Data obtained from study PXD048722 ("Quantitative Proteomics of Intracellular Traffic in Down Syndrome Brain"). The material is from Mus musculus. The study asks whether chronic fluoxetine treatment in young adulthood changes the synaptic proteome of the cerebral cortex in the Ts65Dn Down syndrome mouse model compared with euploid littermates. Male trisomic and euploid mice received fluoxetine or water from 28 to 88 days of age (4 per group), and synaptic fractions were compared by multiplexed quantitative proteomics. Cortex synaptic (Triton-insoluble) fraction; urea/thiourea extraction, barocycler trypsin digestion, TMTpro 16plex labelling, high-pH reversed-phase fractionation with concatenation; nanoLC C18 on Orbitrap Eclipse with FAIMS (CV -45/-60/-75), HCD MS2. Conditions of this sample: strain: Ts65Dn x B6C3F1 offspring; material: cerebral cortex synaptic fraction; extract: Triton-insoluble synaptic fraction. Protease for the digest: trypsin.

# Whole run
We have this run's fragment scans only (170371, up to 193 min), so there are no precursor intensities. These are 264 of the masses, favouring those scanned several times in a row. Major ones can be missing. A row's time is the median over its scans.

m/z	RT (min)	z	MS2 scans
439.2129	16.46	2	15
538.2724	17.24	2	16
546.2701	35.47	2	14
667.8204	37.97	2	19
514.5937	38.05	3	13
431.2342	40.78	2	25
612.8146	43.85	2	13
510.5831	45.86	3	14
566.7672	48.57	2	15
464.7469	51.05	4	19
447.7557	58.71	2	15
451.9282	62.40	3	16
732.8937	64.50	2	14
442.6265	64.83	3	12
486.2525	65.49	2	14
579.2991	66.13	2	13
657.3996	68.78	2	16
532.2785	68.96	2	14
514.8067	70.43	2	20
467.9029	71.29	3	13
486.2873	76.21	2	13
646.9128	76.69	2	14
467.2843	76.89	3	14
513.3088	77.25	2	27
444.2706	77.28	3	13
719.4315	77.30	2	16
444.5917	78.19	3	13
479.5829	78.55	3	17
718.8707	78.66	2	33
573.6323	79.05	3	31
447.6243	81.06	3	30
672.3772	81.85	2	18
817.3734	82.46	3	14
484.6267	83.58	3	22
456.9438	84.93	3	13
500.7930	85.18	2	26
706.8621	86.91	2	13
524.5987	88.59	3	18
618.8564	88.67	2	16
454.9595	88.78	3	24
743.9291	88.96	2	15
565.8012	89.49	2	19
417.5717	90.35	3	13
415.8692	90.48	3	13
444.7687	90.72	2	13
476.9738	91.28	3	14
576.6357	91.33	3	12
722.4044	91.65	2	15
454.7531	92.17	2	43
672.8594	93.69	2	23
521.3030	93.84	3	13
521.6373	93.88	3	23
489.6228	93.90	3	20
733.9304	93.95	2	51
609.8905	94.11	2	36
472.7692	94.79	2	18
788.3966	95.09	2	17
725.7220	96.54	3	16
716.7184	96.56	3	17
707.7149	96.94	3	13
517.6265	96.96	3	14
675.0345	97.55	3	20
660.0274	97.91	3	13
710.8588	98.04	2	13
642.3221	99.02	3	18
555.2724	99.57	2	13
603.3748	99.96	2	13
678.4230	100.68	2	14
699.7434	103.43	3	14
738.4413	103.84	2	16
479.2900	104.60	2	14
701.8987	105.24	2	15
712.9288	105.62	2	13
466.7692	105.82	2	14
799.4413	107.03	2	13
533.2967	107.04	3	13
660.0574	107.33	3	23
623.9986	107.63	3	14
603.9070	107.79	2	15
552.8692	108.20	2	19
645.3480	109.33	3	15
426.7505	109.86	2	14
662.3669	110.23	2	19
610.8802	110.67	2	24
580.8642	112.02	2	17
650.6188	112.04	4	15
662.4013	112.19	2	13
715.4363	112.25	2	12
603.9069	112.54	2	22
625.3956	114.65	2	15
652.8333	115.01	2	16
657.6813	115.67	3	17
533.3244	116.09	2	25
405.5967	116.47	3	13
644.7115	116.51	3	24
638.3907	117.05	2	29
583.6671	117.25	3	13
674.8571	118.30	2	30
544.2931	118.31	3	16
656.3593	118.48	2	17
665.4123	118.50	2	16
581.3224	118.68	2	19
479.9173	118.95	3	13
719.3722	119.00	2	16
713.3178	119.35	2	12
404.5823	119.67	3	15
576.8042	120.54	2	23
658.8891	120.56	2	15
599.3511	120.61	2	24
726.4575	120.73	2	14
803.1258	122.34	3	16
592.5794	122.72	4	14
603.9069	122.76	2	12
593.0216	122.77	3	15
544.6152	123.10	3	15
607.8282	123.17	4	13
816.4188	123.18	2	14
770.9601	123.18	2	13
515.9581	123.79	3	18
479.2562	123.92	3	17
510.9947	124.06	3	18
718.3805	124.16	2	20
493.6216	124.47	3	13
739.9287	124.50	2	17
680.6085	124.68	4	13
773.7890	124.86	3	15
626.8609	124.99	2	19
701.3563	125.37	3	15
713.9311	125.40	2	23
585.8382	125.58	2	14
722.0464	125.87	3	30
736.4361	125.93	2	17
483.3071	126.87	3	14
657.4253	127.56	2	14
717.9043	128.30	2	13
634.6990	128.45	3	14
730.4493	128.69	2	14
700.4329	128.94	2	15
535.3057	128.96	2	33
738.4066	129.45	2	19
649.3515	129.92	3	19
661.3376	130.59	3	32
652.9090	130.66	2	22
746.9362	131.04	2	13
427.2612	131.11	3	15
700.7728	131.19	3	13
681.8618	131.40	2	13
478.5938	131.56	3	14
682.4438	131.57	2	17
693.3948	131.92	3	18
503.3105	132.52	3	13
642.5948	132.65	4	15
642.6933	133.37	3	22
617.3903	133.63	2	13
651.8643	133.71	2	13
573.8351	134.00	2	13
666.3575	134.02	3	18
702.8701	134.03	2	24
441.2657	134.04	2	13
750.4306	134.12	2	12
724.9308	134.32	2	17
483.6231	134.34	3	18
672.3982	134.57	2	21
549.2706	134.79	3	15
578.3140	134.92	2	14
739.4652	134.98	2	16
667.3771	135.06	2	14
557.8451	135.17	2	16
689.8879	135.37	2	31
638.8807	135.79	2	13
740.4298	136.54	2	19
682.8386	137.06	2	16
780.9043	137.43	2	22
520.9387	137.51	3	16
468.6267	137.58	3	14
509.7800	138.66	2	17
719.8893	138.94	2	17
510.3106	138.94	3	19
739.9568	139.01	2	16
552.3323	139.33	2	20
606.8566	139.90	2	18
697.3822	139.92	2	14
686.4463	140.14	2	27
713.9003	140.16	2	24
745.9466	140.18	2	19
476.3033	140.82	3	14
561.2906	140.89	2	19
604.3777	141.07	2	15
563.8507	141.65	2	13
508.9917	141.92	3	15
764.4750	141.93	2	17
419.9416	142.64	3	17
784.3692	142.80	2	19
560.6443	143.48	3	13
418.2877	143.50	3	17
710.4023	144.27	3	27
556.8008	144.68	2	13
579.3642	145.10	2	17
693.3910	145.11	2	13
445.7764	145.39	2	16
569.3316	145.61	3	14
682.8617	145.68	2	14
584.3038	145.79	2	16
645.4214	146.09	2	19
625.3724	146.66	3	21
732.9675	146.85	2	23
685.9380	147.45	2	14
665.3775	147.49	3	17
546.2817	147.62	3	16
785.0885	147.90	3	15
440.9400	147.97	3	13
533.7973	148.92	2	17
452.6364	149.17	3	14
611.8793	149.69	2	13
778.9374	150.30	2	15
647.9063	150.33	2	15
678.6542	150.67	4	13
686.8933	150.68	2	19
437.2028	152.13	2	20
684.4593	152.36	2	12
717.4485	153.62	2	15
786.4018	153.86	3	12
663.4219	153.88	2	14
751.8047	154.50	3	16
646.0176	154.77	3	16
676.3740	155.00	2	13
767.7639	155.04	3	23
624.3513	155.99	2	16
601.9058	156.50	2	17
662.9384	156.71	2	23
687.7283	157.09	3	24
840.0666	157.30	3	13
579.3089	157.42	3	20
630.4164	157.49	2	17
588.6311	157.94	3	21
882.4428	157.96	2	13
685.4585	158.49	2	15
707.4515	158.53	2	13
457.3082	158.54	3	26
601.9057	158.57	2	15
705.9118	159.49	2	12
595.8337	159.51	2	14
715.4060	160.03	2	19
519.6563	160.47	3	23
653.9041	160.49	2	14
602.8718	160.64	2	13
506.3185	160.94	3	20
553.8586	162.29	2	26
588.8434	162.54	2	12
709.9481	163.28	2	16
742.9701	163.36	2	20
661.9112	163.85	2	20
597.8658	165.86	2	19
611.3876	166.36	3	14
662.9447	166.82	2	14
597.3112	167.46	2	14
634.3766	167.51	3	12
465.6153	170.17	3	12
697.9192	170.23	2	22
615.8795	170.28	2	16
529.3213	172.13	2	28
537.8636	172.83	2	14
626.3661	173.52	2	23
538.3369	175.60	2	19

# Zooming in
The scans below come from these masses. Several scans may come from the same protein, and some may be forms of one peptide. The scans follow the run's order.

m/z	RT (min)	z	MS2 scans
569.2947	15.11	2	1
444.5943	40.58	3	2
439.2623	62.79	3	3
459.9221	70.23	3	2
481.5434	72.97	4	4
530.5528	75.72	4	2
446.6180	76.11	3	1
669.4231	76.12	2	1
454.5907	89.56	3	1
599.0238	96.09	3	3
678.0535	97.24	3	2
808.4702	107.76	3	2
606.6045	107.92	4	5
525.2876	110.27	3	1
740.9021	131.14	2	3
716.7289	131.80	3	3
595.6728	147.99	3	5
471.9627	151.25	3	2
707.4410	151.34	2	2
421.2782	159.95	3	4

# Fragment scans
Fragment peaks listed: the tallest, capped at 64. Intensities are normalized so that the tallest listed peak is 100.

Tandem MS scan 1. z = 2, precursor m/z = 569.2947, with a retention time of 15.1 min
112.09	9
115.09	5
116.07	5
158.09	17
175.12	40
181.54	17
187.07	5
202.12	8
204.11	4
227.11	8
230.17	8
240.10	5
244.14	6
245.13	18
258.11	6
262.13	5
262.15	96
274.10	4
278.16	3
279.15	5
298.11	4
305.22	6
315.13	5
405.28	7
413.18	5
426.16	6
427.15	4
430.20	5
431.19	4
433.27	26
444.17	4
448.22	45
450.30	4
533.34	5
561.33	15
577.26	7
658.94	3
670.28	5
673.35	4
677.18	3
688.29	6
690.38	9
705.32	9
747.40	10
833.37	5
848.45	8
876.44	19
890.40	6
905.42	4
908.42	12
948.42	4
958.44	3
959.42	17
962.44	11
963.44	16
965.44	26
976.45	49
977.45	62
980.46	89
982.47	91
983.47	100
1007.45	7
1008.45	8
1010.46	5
Annotation: 112.09 is imm. R-NH3, 158.09 is y1-NH3, 175.12 is y1, 244.14 is y2-H2O, 245.13 is y2-NH3, 262.15 is y2, 274.10 is internal-GES, 305.22 is whole tag, 315.13 is internal-QEG, 405.28 is a1, 430.20 is y4-H2O, 431.19 is y4-NH3, 433.27 is b1, 444.17 is internal-QEGE, 448.22 is y4, 533.34 is a2, 561.33 is b2, 577.26 is y5, 673.35 is b3-NH3, 688.29 is y6-NH3, 690.38 is b3, 705.32 is y6, 747.40 is b4, 848.45 is a5, 876.44 is b5
Suggested sequence: [+304.2071]-QQEGESR (0.99)
Source protein: L-lactate dehydrogenase B chain (Ldhb, P16125) (or a close relative)

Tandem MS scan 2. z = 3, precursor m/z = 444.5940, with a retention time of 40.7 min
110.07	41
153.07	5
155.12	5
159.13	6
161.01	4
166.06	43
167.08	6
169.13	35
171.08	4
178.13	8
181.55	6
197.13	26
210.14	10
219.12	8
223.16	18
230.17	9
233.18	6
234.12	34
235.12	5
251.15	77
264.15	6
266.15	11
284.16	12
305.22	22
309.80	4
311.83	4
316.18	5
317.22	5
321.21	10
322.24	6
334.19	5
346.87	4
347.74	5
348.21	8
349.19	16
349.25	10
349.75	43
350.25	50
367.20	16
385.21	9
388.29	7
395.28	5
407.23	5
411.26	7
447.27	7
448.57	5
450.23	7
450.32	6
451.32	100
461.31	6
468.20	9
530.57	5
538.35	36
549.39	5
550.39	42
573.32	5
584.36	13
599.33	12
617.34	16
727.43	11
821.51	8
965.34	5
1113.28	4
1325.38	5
Annotation: 110.07 is imm. H, 223.16 is a2, 251.15 is b2, 266.15 is internal-PVS-H2O, 284.16 is internal-PVS, 305.22 is whole tag, 334.19 is internal-HPV, 348.21 is b3, 385.21 is internal-PVST, 447.27 is b4, 451.32 is y1, 550.39 is y2, 617.34 is b6-H2O, 821.51 is y5-CH4SO
Suggested sequence: IHPVSTM[+15.9949]VK[+304.2071] (0.99)
Source protein: L-lactate dehydrogenase B chain (Ldhb, P16125)

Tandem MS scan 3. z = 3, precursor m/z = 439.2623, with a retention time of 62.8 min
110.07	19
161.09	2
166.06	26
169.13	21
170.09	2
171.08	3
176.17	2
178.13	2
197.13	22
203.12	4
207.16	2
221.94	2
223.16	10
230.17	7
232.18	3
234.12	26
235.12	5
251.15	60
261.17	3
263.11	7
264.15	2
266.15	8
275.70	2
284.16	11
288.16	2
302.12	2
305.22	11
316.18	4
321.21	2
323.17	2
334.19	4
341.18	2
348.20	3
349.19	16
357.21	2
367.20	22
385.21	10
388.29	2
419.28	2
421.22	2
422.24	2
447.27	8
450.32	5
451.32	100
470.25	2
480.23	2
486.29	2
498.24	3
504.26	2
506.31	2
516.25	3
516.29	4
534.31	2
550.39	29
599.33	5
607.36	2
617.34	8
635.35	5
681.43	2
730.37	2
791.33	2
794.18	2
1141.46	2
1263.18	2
Relative to scan 2, the neutral mass is about 16.00 Da lighter. The peaks in common include scan 2's b2, b3, b4, y1 and y2.
Annotation: 110.07 is imm. H, 169.13 is internal-PV-CO, 197.13 is internal-PV, 223.16 is a2, 235.12 is internal-HP, 251.15 is b2, 266.15 is internal-PVS-H2O, 275.70 is y2 2+, 284.16 is internal-PVS, 288.16 is internal-VST, 305.22 is whole tag, 334.19 is internal-HPV, 348.20 is b3, 385.21 is internal-PVST, 419.28 is a4, 421.22 is internal-HPVS, 447.27 is b4, 451.32 is y1, 506.31 is a5, 516.25 is internal-PVSTM, 516.29 is b5-H2O, 534.31 is b5, 550.39 is y2, 607.36 is a6, 617.34 is b6-H2O, 635.35 is b6, 681.43 is y3
Suggested sequence: IHPVSTMVK[+304.2071] (0.99)
Source protein: L-lactate dehydrogenase B chain (Ldhb, P16125)

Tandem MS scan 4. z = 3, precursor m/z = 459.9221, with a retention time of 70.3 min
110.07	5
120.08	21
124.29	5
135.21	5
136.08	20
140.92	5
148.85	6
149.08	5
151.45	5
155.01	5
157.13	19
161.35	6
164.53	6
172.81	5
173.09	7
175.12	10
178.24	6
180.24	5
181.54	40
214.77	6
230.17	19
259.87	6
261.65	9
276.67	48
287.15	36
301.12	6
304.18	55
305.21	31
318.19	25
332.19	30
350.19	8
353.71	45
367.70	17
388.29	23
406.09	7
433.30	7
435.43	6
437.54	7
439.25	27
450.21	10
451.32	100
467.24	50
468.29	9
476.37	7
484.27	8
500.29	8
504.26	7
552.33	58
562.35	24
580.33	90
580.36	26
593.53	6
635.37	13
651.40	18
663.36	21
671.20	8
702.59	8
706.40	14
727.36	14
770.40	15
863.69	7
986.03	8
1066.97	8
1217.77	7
Annotation: 120.08 is imm. F, 136.08 is imm. Y, 287.15 is b2-NH3, 304.18 is b2, 305.21 is whole tag, 439.25 is a3, 450.21 is b3-NH3, 451.32 is y1, 467.24 is b3, 552.33 is a4, 562.35 is y2-H2O, 580.33 is b4, 580.36 is y2, 651.40 is y3, 663.36 is b5-CH4SO, 727.36 is b5
Suggested sequence: FRYLM[+15.9949]AEK[+304.2071] (0.99)
Source protein: L-lactate dehydrogenase B chain (Ldhb, P16125)

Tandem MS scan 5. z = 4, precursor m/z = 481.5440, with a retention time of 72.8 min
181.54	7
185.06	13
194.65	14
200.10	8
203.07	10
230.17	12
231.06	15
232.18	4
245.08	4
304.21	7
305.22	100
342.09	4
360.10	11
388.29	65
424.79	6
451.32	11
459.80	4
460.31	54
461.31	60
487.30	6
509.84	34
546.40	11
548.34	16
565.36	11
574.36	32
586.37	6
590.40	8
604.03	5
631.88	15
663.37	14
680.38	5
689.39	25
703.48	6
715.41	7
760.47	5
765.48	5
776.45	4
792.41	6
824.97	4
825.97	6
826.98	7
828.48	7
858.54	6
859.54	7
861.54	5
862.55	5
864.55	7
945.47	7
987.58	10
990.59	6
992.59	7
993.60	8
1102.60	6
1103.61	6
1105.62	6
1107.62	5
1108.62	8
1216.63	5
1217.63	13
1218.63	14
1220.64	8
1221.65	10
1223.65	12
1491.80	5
Annotation: 304.21 is y2 2+, 305.22 is whole tag, 342.09 is internal-DDE-H2O, 360.10 is internal-DDE, 424.79 is y4 2+, 451.32 is y1, 460.31 is y5 2+, 509.84 is y6 2+, 546.40 is b2, 565.36 is y7-H2O 2+, 574.36 is y7 2+, 590.40 is y2-NH3, 604.03 is y10 3+, 631.88 is y8 2+, 663.37 is internal-K[+304.2071]DD, 680.38 is y9-H2O 2+, 689.39 is y9 2+, 703.48 is y3-NH3, 776.45 is b4, 792.41 is internal-K[+304.2071]DDE
Suggested sequence: LK[+304.2071]DDEVAQLRK[+304.2071] (0.99)
Source protein: L-lactate dehydrogenase B chain (Ldhb, P16125)

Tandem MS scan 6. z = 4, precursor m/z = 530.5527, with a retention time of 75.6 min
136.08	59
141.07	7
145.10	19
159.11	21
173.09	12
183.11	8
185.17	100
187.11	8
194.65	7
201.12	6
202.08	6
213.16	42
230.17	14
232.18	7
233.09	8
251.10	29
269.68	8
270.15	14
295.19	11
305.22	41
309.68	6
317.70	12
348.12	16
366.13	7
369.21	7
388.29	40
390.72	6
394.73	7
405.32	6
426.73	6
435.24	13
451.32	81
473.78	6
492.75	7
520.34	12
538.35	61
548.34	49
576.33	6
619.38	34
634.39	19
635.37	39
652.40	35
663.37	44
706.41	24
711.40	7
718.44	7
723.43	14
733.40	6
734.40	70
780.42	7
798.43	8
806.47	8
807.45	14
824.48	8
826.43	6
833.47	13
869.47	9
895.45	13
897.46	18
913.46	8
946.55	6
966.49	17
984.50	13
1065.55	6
Annotation: 136.08 is imm. Y, 145.10 is internal-TA-CO, 159.11 is internal-SV-CO, 173.09 is internal-TA, 183.11 is internal-VT-H2O, 185.17 is a2, 187.11 is internal-SV, 201.12 is internal-VT, 202.08 is internal-NS, 213.16 is b2, 233.09 is internal-YS-H2O, 251.10 is internal-YS, 269.68 is y2 2+, 305.22 is whole tag, 317.70 is y3-H2O 2+, 348.12 is internal-DYS-H2O, 366.13 is internal-DYS, 451.32 is y1, 473.78 is b6 2+, 520.34 is y2-H2O, 538.35 is y2, 548.34 is internal-DK[+304.2071], 619.38 is internal-ADK[+304.2071], 634.39 is y3-H2O, 635.37 is y3-NH3, 652.40 is y3, 663.37 is internal-DK[+304.2071]D, 706.41 is y4-NH3, 711.40 is internal-K[+304.2071]DY, 718.44 is internal-VADK[+304.2071], 723.43 is y4, 734.40 is b11 2+, 798.43 is internal-K[+304.2071]DYS, 806.47 is y5-H2O, 807.45 is y5-NH3, 824.48 is y5, 826.43 is b13-NH3 2+, 946.55 is b6
Suggested sequence: IVADK[+304.2071]DYSVTANSK[+304.2071] (0.99)
Source protein: L-lactate dehydrogenase B chain (Ldhb, P16125)

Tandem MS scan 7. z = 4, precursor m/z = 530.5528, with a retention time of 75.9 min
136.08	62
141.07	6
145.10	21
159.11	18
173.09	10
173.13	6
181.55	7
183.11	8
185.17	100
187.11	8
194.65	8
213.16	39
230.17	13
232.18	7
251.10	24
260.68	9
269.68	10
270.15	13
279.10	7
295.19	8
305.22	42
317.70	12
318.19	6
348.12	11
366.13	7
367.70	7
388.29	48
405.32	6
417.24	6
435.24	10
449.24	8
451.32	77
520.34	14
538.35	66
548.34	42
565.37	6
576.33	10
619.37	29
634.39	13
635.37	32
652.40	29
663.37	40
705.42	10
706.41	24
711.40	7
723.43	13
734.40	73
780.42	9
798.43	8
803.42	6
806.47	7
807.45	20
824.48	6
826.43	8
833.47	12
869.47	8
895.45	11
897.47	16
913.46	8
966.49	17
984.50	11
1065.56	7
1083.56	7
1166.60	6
The same precursor as scan 6 and at about the same time. Recurring here: scan 6's b2, b11 2+, y1, y2, y2 2+, y3, y4 and y5.
Annotation: 136.08 is imm. Y, 145.10 is internal-TA-CO, 159.11 is internal-SV-CO, 173.09 is internal-TA, 185.17 is a2, 187.11 is internal-SV, 213.16 is b2, 251.10 is internal-YS, 260.68 is y2-H2O 2+, 269.68 is y2 2+, 279.10 is internal-DY, 305.22 is whole tag, 317.70 is y3-H2O 2+, 318.19 is y3-NH3 2+, 348.12 is internal-DYS-H2O, 366.13 is internal-DYS, 451.32 is y1, 520.34 is y2-H2O, 538.35 is y2, 548.34 is internal-DK[+304.2071], 619.37 is internal-ADK[+304.2071], 634.39 is y3-H2O, 635.37 is y3-NH3, 652.40 is y3, 663.37 is internal-DK[+304.2071]D, 705.42 is y4-H2O, 706.41 is y4-NH3, 711.40 is internal-K[+304.2071]DY, 723.43 is y4, 734.40 is b11 2+, 798.43 is internal-K[+304.2071]DYS, 806.47 is y5-H2O, 807.45 is y5-NH3, 824.48 is y5, 826.43 is b13-NH3 2+
Suggested sequence: IVADK[+304.2071]DYSVTANSK[+304.2071] (0.90)
Source protein: L-lactate dehydrogenase B chain (Ldhb, P16125)

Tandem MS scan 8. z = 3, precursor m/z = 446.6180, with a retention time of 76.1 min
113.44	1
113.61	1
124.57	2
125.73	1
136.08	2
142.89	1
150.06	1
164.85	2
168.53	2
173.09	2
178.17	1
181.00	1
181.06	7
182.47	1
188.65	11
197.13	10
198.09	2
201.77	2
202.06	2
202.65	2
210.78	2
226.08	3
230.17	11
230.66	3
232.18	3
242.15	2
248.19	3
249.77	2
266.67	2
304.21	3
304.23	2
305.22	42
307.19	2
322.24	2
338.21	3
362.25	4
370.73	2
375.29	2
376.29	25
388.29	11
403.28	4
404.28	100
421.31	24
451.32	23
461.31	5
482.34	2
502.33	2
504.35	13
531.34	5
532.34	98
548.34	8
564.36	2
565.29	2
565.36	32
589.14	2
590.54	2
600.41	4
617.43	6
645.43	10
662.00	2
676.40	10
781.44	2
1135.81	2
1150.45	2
Annotation: 242.15 is internal-GAL, 305.22 is whole tag, 376.29 is a1, 404.28 is b1, 451.32 is y1, 504.35 is a2, 532.34 is b2, 548.34 is y2-NH3, 565.36 is y2
Suggested sequence: [+304.2071]-VQGALNK[+304.2071] (0.80)
Source protein: Bile salt export pump (Abcb11, Q9QY30), if the peptide is right

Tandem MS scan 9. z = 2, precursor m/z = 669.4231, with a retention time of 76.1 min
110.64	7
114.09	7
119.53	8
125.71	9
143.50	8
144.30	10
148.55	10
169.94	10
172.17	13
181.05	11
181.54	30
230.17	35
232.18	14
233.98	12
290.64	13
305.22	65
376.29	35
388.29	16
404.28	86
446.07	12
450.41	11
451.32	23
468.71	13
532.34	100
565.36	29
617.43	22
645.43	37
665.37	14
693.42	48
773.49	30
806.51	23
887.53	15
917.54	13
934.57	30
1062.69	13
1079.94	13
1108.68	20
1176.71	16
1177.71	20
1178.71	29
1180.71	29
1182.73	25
Annotation: 305.22 is whole tag, 376.29 is a1, 404.28 is b1, 451.32 is y1, 532.34 is b2, 565.36 is y2, 773.49 is b5, 806.51 is y5, 887.53 is b6, 917.54 is y6-NH3, 934.57 is y6
Suggested sequence: [+304.2071]-VQGALNK[+304.2071] (0.80)
Source protein: Bile salt export pump (Abcb11, Q9QY30), if the peptide is right

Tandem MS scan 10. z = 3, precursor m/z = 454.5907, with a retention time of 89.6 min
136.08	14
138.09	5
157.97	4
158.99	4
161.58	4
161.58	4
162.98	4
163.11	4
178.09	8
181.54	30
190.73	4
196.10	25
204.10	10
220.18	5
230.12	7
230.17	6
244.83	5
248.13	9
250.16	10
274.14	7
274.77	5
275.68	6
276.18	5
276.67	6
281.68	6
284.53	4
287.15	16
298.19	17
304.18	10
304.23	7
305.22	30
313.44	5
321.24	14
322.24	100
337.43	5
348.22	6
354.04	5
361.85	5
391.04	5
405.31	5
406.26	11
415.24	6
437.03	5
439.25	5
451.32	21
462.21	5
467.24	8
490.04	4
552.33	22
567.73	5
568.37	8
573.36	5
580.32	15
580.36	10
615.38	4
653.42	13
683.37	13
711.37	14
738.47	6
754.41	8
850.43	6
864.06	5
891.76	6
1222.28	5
Against scan 4, the neutral mass is about 15.99 Da lighter. Recurring here: scan 4's b2, b3, b4, y1 and y2. Shifted by that mass: scan 4's b5 to 711.37.
Annotation: 136.08 is imm. Y, 276.18 is a2, 281.68 is y2-H2O 2+, 287.15 is b2-NH3, 304.18 is b2, 305.22 is whole tag, 439.25 is a3, 451.32 is y1, 467.24 is b3, 552.33 is a4, 580.32 is b4, 580.36 is y2, 683.37 is a5, 711.37 is b5
Suggested sequence: FRYLMAEK[+304.2071] (0.99)
Source protein: L-lactate dehydrogenase B chain (Ldhb, P16125)

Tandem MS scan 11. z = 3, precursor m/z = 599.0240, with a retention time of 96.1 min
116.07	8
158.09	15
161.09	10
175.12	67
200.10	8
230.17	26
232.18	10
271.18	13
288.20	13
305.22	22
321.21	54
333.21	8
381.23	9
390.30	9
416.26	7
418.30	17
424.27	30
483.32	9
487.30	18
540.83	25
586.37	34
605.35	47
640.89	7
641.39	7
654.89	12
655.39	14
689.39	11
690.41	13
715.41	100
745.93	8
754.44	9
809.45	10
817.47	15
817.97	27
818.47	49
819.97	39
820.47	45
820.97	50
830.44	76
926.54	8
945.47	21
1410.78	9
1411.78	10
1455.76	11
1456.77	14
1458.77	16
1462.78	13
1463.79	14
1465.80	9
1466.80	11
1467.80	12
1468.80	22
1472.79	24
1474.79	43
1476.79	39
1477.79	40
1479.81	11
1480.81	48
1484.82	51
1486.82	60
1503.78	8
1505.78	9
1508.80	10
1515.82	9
Annotation: 158.09 is y1-NH3, 175.12 is y1, 271.18 is y2-NH3, 288.20 is y2, 305.22 is whole tag, 390.30 is a1, 416.26 is y3, 418.30 is b1, 483.32 is b3 2+, 487.30 is y4, 540.83 is b4 2+, 586.37 is y5, 605.35 is b5 2+, 654.89 is b6 2+, 655.39 is b6 2+ M+1, 689.39 is y9 2+, 690.41 is b7 2+, 715.41 is y6, 745.93 is b8-NH3 2+, 754.44 is b8 2+, 830.44 is y7, 945.47 is y8
Suggested sequence: [+304.2071]-LK[+304.2071]DDEVAQLR (0.99)
Source protein: L-lactate dehydrogenase B chain (Ldhb, P16125)

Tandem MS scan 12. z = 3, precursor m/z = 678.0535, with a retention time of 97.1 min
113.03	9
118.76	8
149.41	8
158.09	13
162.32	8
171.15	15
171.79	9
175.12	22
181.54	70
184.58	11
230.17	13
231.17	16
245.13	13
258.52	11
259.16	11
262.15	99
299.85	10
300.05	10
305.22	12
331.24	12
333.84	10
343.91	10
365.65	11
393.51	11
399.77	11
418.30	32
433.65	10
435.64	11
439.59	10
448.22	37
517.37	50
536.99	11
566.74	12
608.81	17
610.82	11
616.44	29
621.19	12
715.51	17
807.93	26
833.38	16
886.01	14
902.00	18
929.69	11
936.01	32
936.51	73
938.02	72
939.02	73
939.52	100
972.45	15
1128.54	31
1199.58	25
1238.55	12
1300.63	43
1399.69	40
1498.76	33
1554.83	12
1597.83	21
Relative to scan 1, the neutral mass is about 894.56 Da heavier. The peaks in common include scan 1's y1, y2 and y4.
Annotation: 158.09 is y1-NH3, 175.12 is y1, 245.13 is y2-NH3, 262.15 is y2, 305.22 is whole tag, 418.30 is b1, 448.22 is y4, 517.37 is b2, 608.81 is y11 2+, 616.44 is b3, 715.51 is b4, 807.93 is y15 2+, 833.38 is y7, 886.01 is b14 2+, 972.45 is y8-NH3, 1128.54 is y10-NH3, 1199.58 is y11-NH3, 1300.63 is y12-NH3, 1399.69 is y13-NH3, 1498.76 is y14-NH3, 1597.83 is y15-NH3
Suggested sequence: [+304.2071]-IVVVTAGVRQQEGESR (0.98)
Source protein: L-lactate dehydrogenase B chain (Ldhb, P16125)

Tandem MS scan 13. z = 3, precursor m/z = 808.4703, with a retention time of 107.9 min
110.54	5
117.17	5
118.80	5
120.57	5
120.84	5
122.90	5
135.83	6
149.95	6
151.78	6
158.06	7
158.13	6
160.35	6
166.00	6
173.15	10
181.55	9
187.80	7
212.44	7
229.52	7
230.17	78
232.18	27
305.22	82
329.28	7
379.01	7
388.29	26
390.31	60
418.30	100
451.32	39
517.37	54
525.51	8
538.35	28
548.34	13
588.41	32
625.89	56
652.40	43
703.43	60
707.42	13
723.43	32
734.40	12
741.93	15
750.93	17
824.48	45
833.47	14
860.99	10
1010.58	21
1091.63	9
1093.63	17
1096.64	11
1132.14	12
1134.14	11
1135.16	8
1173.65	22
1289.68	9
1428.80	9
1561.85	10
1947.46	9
Against scan 7, the neutral mass is about 304.21 Da heavier. Shared peaks include that scan's y1, y2, y3, y4 and y5. Shifted by that mass: that scan's b2 to 517.37.
Annotation: 305.22 is whole tag, 390.31 is a1, 418.30 is b1, 451.32 is y1, 517.37 is b2, 538.35 is y2, 548.34 is internal-DK[+304.2071], 588.41 is b3, 625.89 is b6 2+, 652.40 is y3, 703.43 is b4, 707.42 is b7 2+, 723.43 is y4, 734.40 is internal-ADK[+304.2071]D, 741.93 is b8-H2O 2+, 750.93 is b8 2+, 824.48 is y5, 860.99 is y10 2+, 1010.58 is y7, 1173.65 is y8
Suggested sequence: [+304.2071]-IVADK[+304.2071]DYSVTANSK[+304.2071] (0.99)
Source protein: L-lactate dehydrogenase B chain (Ldhb, P16125)

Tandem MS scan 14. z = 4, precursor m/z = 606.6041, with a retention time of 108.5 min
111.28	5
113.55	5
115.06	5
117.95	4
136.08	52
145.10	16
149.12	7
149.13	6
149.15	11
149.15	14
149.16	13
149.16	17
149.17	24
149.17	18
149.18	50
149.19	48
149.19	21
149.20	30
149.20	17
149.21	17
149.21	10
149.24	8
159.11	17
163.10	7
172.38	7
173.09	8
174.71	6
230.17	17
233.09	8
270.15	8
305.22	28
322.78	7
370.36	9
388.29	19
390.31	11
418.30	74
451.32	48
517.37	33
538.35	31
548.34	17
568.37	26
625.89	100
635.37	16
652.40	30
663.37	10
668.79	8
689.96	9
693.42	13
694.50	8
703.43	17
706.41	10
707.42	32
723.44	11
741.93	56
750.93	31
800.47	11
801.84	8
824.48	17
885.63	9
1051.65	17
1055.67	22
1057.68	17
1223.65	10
The same neutral mass as scan 13, at another charge. The peaks in common include that scan's b6 2+, b7 2+, b8 2+, y1, y2, y3, y4 and y5.
Annotation: 136.08 is imm. Y, 145.10 is internal-TA-CO, 173.09 is internal-TA, 305.22 is whole tag, 390.31 is a1, 418.30 is b1, 451.32 is y1, 517.37 is b2, 538.35 is y2, 548.34 is internal-DK[+304.2071], 568.37 is b5 2+, 625.89 is b6 2+, 635.37 is y3-NH3, 652.40 is y3, 663.37 is internal-DK[+304.2071]D, 703.43 is b4, 706.41 is y4-NH3, 707.42 is b7 2+, 723.44 is y4, 741.93 is b8-H2O 2+, 750.93 is b8 2+, 800.47 is b9 2+, 824.48 is y5
Suggested sequence: [+304.2071]-IVADK[+304.2071]DYSVTANSK[+304.2071] (0.99)
Source protein: L-lactate dehydrogenase B chain (Ldhb, P16125)

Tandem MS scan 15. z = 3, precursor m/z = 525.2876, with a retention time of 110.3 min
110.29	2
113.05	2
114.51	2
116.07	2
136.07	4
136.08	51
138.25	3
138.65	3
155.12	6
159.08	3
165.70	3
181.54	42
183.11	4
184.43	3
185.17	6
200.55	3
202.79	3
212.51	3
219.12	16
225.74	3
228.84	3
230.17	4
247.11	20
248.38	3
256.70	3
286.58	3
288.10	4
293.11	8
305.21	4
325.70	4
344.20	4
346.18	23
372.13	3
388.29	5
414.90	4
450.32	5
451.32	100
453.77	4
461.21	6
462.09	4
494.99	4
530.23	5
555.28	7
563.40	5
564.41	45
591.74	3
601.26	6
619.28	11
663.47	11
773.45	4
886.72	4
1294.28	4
Annotation: 136.08 is imm. Y, 159.08 is internal-SA, 183.11 is b2-CH4SO, 219.12 is a2, 247.11 is b2, 293.11 is internal-YE, 305.21 is whole tag, 346.18 is b3, 451.32 is y1, 461.21 is b4, 530.23 is b5-H2O, 555.28 is b6-CH4SO, 564.41 is y2, 601.26 is b6-H2O, 619.28 is b6, 663.47 is y3
Suggested sequence: M[+15.9949]VVDSAYEVIK[+304.2071] (0.99)
Source protein: L-lactate dehydrogenase B chain (Ldhb, P16125)

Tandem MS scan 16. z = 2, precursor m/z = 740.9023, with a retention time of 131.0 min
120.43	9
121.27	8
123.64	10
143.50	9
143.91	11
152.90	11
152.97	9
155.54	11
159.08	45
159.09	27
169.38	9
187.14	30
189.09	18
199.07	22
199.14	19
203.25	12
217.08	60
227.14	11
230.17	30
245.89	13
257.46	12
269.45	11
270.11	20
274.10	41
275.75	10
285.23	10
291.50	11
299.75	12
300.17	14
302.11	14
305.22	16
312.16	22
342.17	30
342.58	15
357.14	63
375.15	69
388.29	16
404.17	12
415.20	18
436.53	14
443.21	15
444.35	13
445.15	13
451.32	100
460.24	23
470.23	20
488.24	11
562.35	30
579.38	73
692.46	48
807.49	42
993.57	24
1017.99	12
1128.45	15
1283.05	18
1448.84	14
Annotation: 159.08 is b2, 159.09 is imm. W, 189.09 is internal-DT-CO, 199.07 is internal-DT-H2O, 217.08 is internal-DT, 274.10 is b3, 300.17 is internal-LW, 302.11 is internal-WD, 305.22 is whole tag, 357.14 is b4-H2O, 375.15 is b4, 415.20 is internal-LWD, 451.32 is y1, 460.24 is a5, 470.23 is b5-H2O, 488.24 is b5, 562.35 is y2-NH3, 579.38 is y2, 692.46 is y3, 807.49 is y4, 993.57 is y5
Suggested sequence: SADTLWDIQK[+304.2071] (0.99)
Source protein: L-lactate dehydrogenase B chain (Ldhb, P16125)

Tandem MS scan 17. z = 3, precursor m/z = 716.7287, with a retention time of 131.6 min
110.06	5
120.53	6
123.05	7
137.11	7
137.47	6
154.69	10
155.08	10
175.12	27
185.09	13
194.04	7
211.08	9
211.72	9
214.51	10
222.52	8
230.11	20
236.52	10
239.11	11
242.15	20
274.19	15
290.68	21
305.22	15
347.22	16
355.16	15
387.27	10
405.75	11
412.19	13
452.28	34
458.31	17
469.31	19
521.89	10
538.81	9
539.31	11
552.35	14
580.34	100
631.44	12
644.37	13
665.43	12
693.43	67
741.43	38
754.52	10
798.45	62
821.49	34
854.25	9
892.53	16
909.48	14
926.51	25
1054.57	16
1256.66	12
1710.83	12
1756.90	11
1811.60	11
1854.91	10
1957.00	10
Annotation: 155.08 is internal-GP, 175.12 is y1, 230.11 is internal-TQ, 242.15 is internal-QL, 274.19 is y2, 305.22 is whole tag, 355.16 is internal-PGEA, 387.27 is y3, 452.28 is b1, 458.31 is y4, 552.35 is a2, 580.34 is b2, 644.37 is y6, 665.43 is a3, 693.43 is b3, 741.43 is y7, 798.45 is y8, 821.49 is b4, 892.53 is b5, 909.48 is y9-NH3, 926.51 is y9, 1054.57 is y10, 1256.66 is y12
Suggested sequence: [+304.2071]-FQLQATTQQGPGEAIVR (0.99)
Source protein: Neural cell adhesion molecule L1 (L1cam, Q6PGJ3)

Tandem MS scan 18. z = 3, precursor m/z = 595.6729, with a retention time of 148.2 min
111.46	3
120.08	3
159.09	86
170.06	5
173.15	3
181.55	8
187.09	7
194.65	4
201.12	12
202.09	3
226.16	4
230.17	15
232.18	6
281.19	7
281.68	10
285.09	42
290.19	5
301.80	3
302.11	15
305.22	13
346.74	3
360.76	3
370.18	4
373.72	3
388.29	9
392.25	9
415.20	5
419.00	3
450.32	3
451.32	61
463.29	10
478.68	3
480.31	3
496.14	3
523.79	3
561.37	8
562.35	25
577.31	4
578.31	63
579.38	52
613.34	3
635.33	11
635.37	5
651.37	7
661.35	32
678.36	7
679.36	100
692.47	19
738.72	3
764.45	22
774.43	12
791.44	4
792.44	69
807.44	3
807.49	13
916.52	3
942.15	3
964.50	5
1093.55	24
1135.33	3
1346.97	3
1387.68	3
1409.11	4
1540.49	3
Compared with scan 16, this peptide measures about 304.21 Da heavier. Shared peaks include that scan's y1, y2, y3 and y4. Moved by the same mass: that scan's b2 to 463.29, b3 to 578.31, b4 to 679.36, b5 to 792.44.
Annotation: 159.09 is imm. W, 226.16 is y1 2+, 281.68 is y2-NH3 2+, 290.19 is y2 2+, 302.11 is internal-WD, 305.22 is whole tag, 346.74 is y3 2+, 392.25 is b1, 415.20 is internal-LWD, 451.32 is y1, 463.29 is b2, 561.37 is y2-H2O, 562.35 is y2-NH3, 578.31 is b3, 579.38 is y2, 651.37 is a4, 661.35 is b4-H2O, 679.36 is b4, 692.47 is y3, 764.45 is a5, 774.43 is b5-H2O, 792.44 is b5, 807.49 is y4, 1093.55 is b7
Suggested sequence: [+304.2071]-SADTLWDIQK[+304.2071] (0.99)
Source protein: L-lactate dehydrogenase B chain (Ldhb, P16125)

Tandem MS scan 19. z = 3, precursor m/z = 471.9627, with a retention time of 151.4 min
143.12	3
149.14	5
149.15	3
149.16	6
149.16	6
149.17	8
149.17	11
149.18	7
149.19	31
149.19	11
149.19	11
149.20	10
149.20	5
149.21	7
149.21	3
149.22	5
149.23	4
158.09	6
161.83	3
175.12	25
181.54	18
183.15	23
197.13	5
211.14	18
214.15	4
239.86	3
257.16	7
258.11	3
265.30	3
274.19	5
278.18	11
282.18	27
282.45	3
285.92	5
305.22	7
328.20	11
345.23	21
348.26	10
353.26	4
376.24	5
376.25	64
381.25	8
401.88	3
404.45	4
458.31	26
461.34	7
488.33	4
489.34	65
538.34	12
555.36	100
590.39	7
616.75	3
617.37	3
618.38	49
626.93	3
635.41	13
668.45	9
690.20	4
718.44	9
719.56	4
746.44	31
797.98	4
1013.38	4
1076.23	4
Annotation: 158.09 is y1-NH3, 175.12 is y1, 183.15 is internal-LP-CO, 211.14 is internal-LP, 257.16 is y2-NH3, 258.11 is internal-EQ, 274.19 is y2, 278.18 is y5 2+, 282.18 is internal-PLA, 305.22 is whole tag, 328.20 is y3-NH3, 345.23 is y3, 348.26 is a1, 376.25 is b1, 381.25 is internal-PLAV, 458.31 is y4, 461.34 is a2, 489.34 is b2, 538.34 is y5-NH3, 555.36 is y5, 590.39 is a3, 618.38 is b3, 668.45 is y6, 718.44 is a4, 746.44 is b4
Suggested sequence: [+304.2071]-ALEQLPLAVR (0.99)
Source protein: Cell death regulator Aven (Aven, Q9D9K3)

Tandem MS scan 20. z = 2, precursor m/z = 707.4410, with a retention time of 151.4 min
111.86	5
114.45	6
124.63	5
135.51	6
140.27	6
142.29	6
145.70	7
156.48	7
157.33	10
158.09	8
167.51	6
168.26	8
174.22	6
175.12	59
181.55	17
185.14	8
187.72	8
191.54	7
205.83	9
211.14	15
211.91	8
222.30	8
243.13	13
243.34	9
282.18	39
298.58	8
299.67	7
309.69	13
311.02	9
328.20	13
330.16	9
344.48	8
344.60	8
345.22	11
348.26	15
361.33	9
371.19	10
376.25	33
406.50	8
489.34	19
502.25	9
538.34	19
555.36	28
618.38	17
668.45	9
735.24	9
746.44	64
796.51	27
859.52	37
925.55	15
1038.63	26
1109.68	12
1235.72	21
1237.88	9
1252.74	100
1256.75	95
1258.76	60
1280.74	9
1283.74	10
The same neutral mass as scan 19, in a different charge state and at about the same time. The peaks in common include that scan's b1, b2, b3, b4, y1, y3, y5 and y6.
Annotation: 158.09 is y1-NH3, 175.12 is y1, 282.18 is internal-PLA, 328.20 is y3-NH3, 345.22 is y3, 348.26 is a1, 371.19 is internal-LEQ, 376.25 is b1, 489.34 is b2, 538.34 is y5-NH3, 555.36 is y5, 618.38 is b3, 668.45 is y6, 746.44 is b4, 796.51 is y7, 859.52 is b5, 925.55 is y8, 1038.63 is y9
Suggested sequence: [+304.2071]-ALEQLPLAVR (0.99)
Source protein: Cell death regulator Aven (Aven, Q9D9K3)

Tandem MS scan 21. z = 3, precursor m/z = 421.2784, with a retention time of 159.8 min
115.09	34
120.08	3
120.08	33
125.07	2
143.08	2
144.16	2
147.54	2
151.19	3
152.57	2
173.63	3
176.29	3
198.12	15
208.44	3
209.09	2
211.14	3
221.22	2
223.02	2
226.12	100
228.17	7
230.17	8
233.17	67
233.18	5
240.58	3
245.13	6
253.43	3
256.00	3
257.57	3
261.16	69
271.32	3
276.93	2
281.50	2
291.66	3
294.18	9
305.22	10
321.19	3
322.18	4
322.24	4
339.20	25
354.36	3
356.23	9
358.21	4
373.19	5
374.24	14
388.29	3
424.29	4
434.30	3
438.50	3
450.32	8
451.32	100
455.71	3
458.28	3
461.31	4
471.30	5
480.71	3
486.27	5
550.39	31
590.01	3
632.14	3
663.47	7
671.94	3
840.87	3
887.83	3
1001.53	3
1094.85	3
Annotation: 120.08 is imm. F, 198.12 is internal-PQ-CO, 211.14 is internal-IP, 226.12 is internal-PQ, 233.17 is a2, 261.16 is b2, 305.22 is whole tag, 339.20 is internal-IPQ, 356.23 is b3-H2O, 374.24 is b3, 434.30 is y1-NH3, 451.32 is y1, 471.30 is b4, 550.39 is y2, 663.47 is y3
Suggested sequence: FIIPQIVK[+304.2071] (0.99)
Source protein: L-lactate dehydrogenase B chain (Ldhb, P16125)

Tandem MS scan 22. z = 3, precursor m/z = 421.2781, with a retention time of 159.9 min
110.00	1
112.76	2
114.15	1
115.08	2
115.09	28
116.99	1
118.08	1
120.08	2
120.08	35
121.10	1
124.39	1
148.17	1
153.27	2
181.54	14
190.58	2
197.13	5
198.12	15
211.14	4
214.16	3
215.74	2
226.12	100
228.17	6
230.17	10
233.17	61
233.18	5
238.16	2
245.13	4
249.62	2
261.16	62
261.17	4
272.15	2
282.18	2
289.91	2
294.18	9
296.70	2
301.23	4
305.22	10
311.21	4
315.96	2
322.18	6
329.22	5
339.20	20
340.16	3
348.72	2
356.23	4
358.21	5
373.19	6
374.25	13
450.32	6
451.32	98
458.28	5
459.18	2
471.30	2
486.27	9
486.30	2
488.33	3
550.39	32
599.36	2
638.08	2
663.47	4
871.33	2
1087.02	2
The same precursor as scan 21 and at about the same time. Shared peaks include scan 21's b2, b3, b4, y1, y2 and y3.
Annotation: 120.08 is imm. F, 198.12 is internal-PQ-CO, 211.14 is internal-IP, 226.12 is internal-PQ, 233.17 is a2, 261.16 is b2, 305.22 is whole tag, 339.20 is internal-IPQ, 356.23 is b3-H2O, 374.25 is b3, 451.32 is y1, 471.30 is b4, 550.39 is y2, 599.36 is b5, 663.47 is y3
Suggested sequence: FIIPQIVK[+304.2071] (0.99)
Source protein: L-lactate dehydrogenase B chain (Ldhb, P16125)

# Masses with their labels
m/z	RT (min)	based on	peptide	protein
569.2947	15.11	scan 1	[+304.2071]-QQEGESR	Ldhb (or a close relative)
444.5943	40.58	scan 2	IHPVSTM[+15.9949]VK[+304.2071]	Ldhb
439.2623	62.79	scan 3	IHPVSTMVK[+304.2071]	Ldhb
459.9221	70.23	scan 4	FRYLM[+15.9949]AEK[+304.2071]	Ldhb
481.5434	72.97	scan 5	LK[+304.2071]DDEVAQLRK[+304.2071]	Ldhb
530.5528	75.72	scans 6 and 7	IVADK[+304.2071]DYSVTANSK[+304.2071]	Ldhb
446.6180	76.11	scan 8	[+304.2071]-VQGALNK[+304.2071] (uncertain)	Abcb11, if the peptide is right
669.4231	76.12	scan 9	[+304.2071]-VQGALNK[+304.2071] (uncertain)	Abcb11, if the peptide is right
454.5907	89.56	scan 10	FRYLMAEK[+304.2071]	Ldhb
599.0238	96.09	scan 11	[+304.2071]-LK[+304.2071]DDEVAQLR	Ldhb
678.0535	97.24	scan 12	[+304.2071]-IVVVTAGVRQQEGESR	Ldhb
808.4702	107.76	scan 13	[+304.2071]-IVADK[+304.2071]DYSVTANSK[+304.2071]	Ldhb
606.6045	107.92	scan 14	[+304.2071]-IVADK[+304.2071]DYSVTANSK[+304.2071]	Ldhb
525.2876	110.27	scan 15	M[+15.9949]VVDSAYEVIK[+304.2071]	Ldhb
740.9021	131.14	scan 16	SADTLWDIQK[+304.2071]	Ldhb
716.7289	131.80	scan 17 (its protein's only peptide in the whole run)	[+304.2071]-FQLQATTQQGPGEAIVR	L1cam (rests on one peptide)
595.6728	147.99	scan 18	[+304.2071]-SADTLWDIQK[+304.2071]	Ldhb
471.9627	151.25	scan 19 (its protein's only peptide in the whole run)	[+304.2071]-ALEQLPLAVR	Aven (rests on one peptide)
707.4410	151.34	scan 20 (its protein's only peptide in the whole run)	[+304.2071]-ALEQLPLAVR	Aven (rests on one peptide)
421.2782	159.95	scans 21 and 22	FIIPQIVK[+304.2071]	Ldhb

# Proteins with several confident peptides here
- Scans 1, 2, 3, 4, 5, 6, 7, 10, 11, 12, 13, 14, 15, 16, 18, 21 and 22: 10 peptides of L-lactate dehydrogenase B chain (Ldhb, P16125). These scans cover residues 78-107, 120-127, 171-178, 234-244, 271-279 and 309-329 of its 334 residues. 1 of the peptides could also come from a close relative.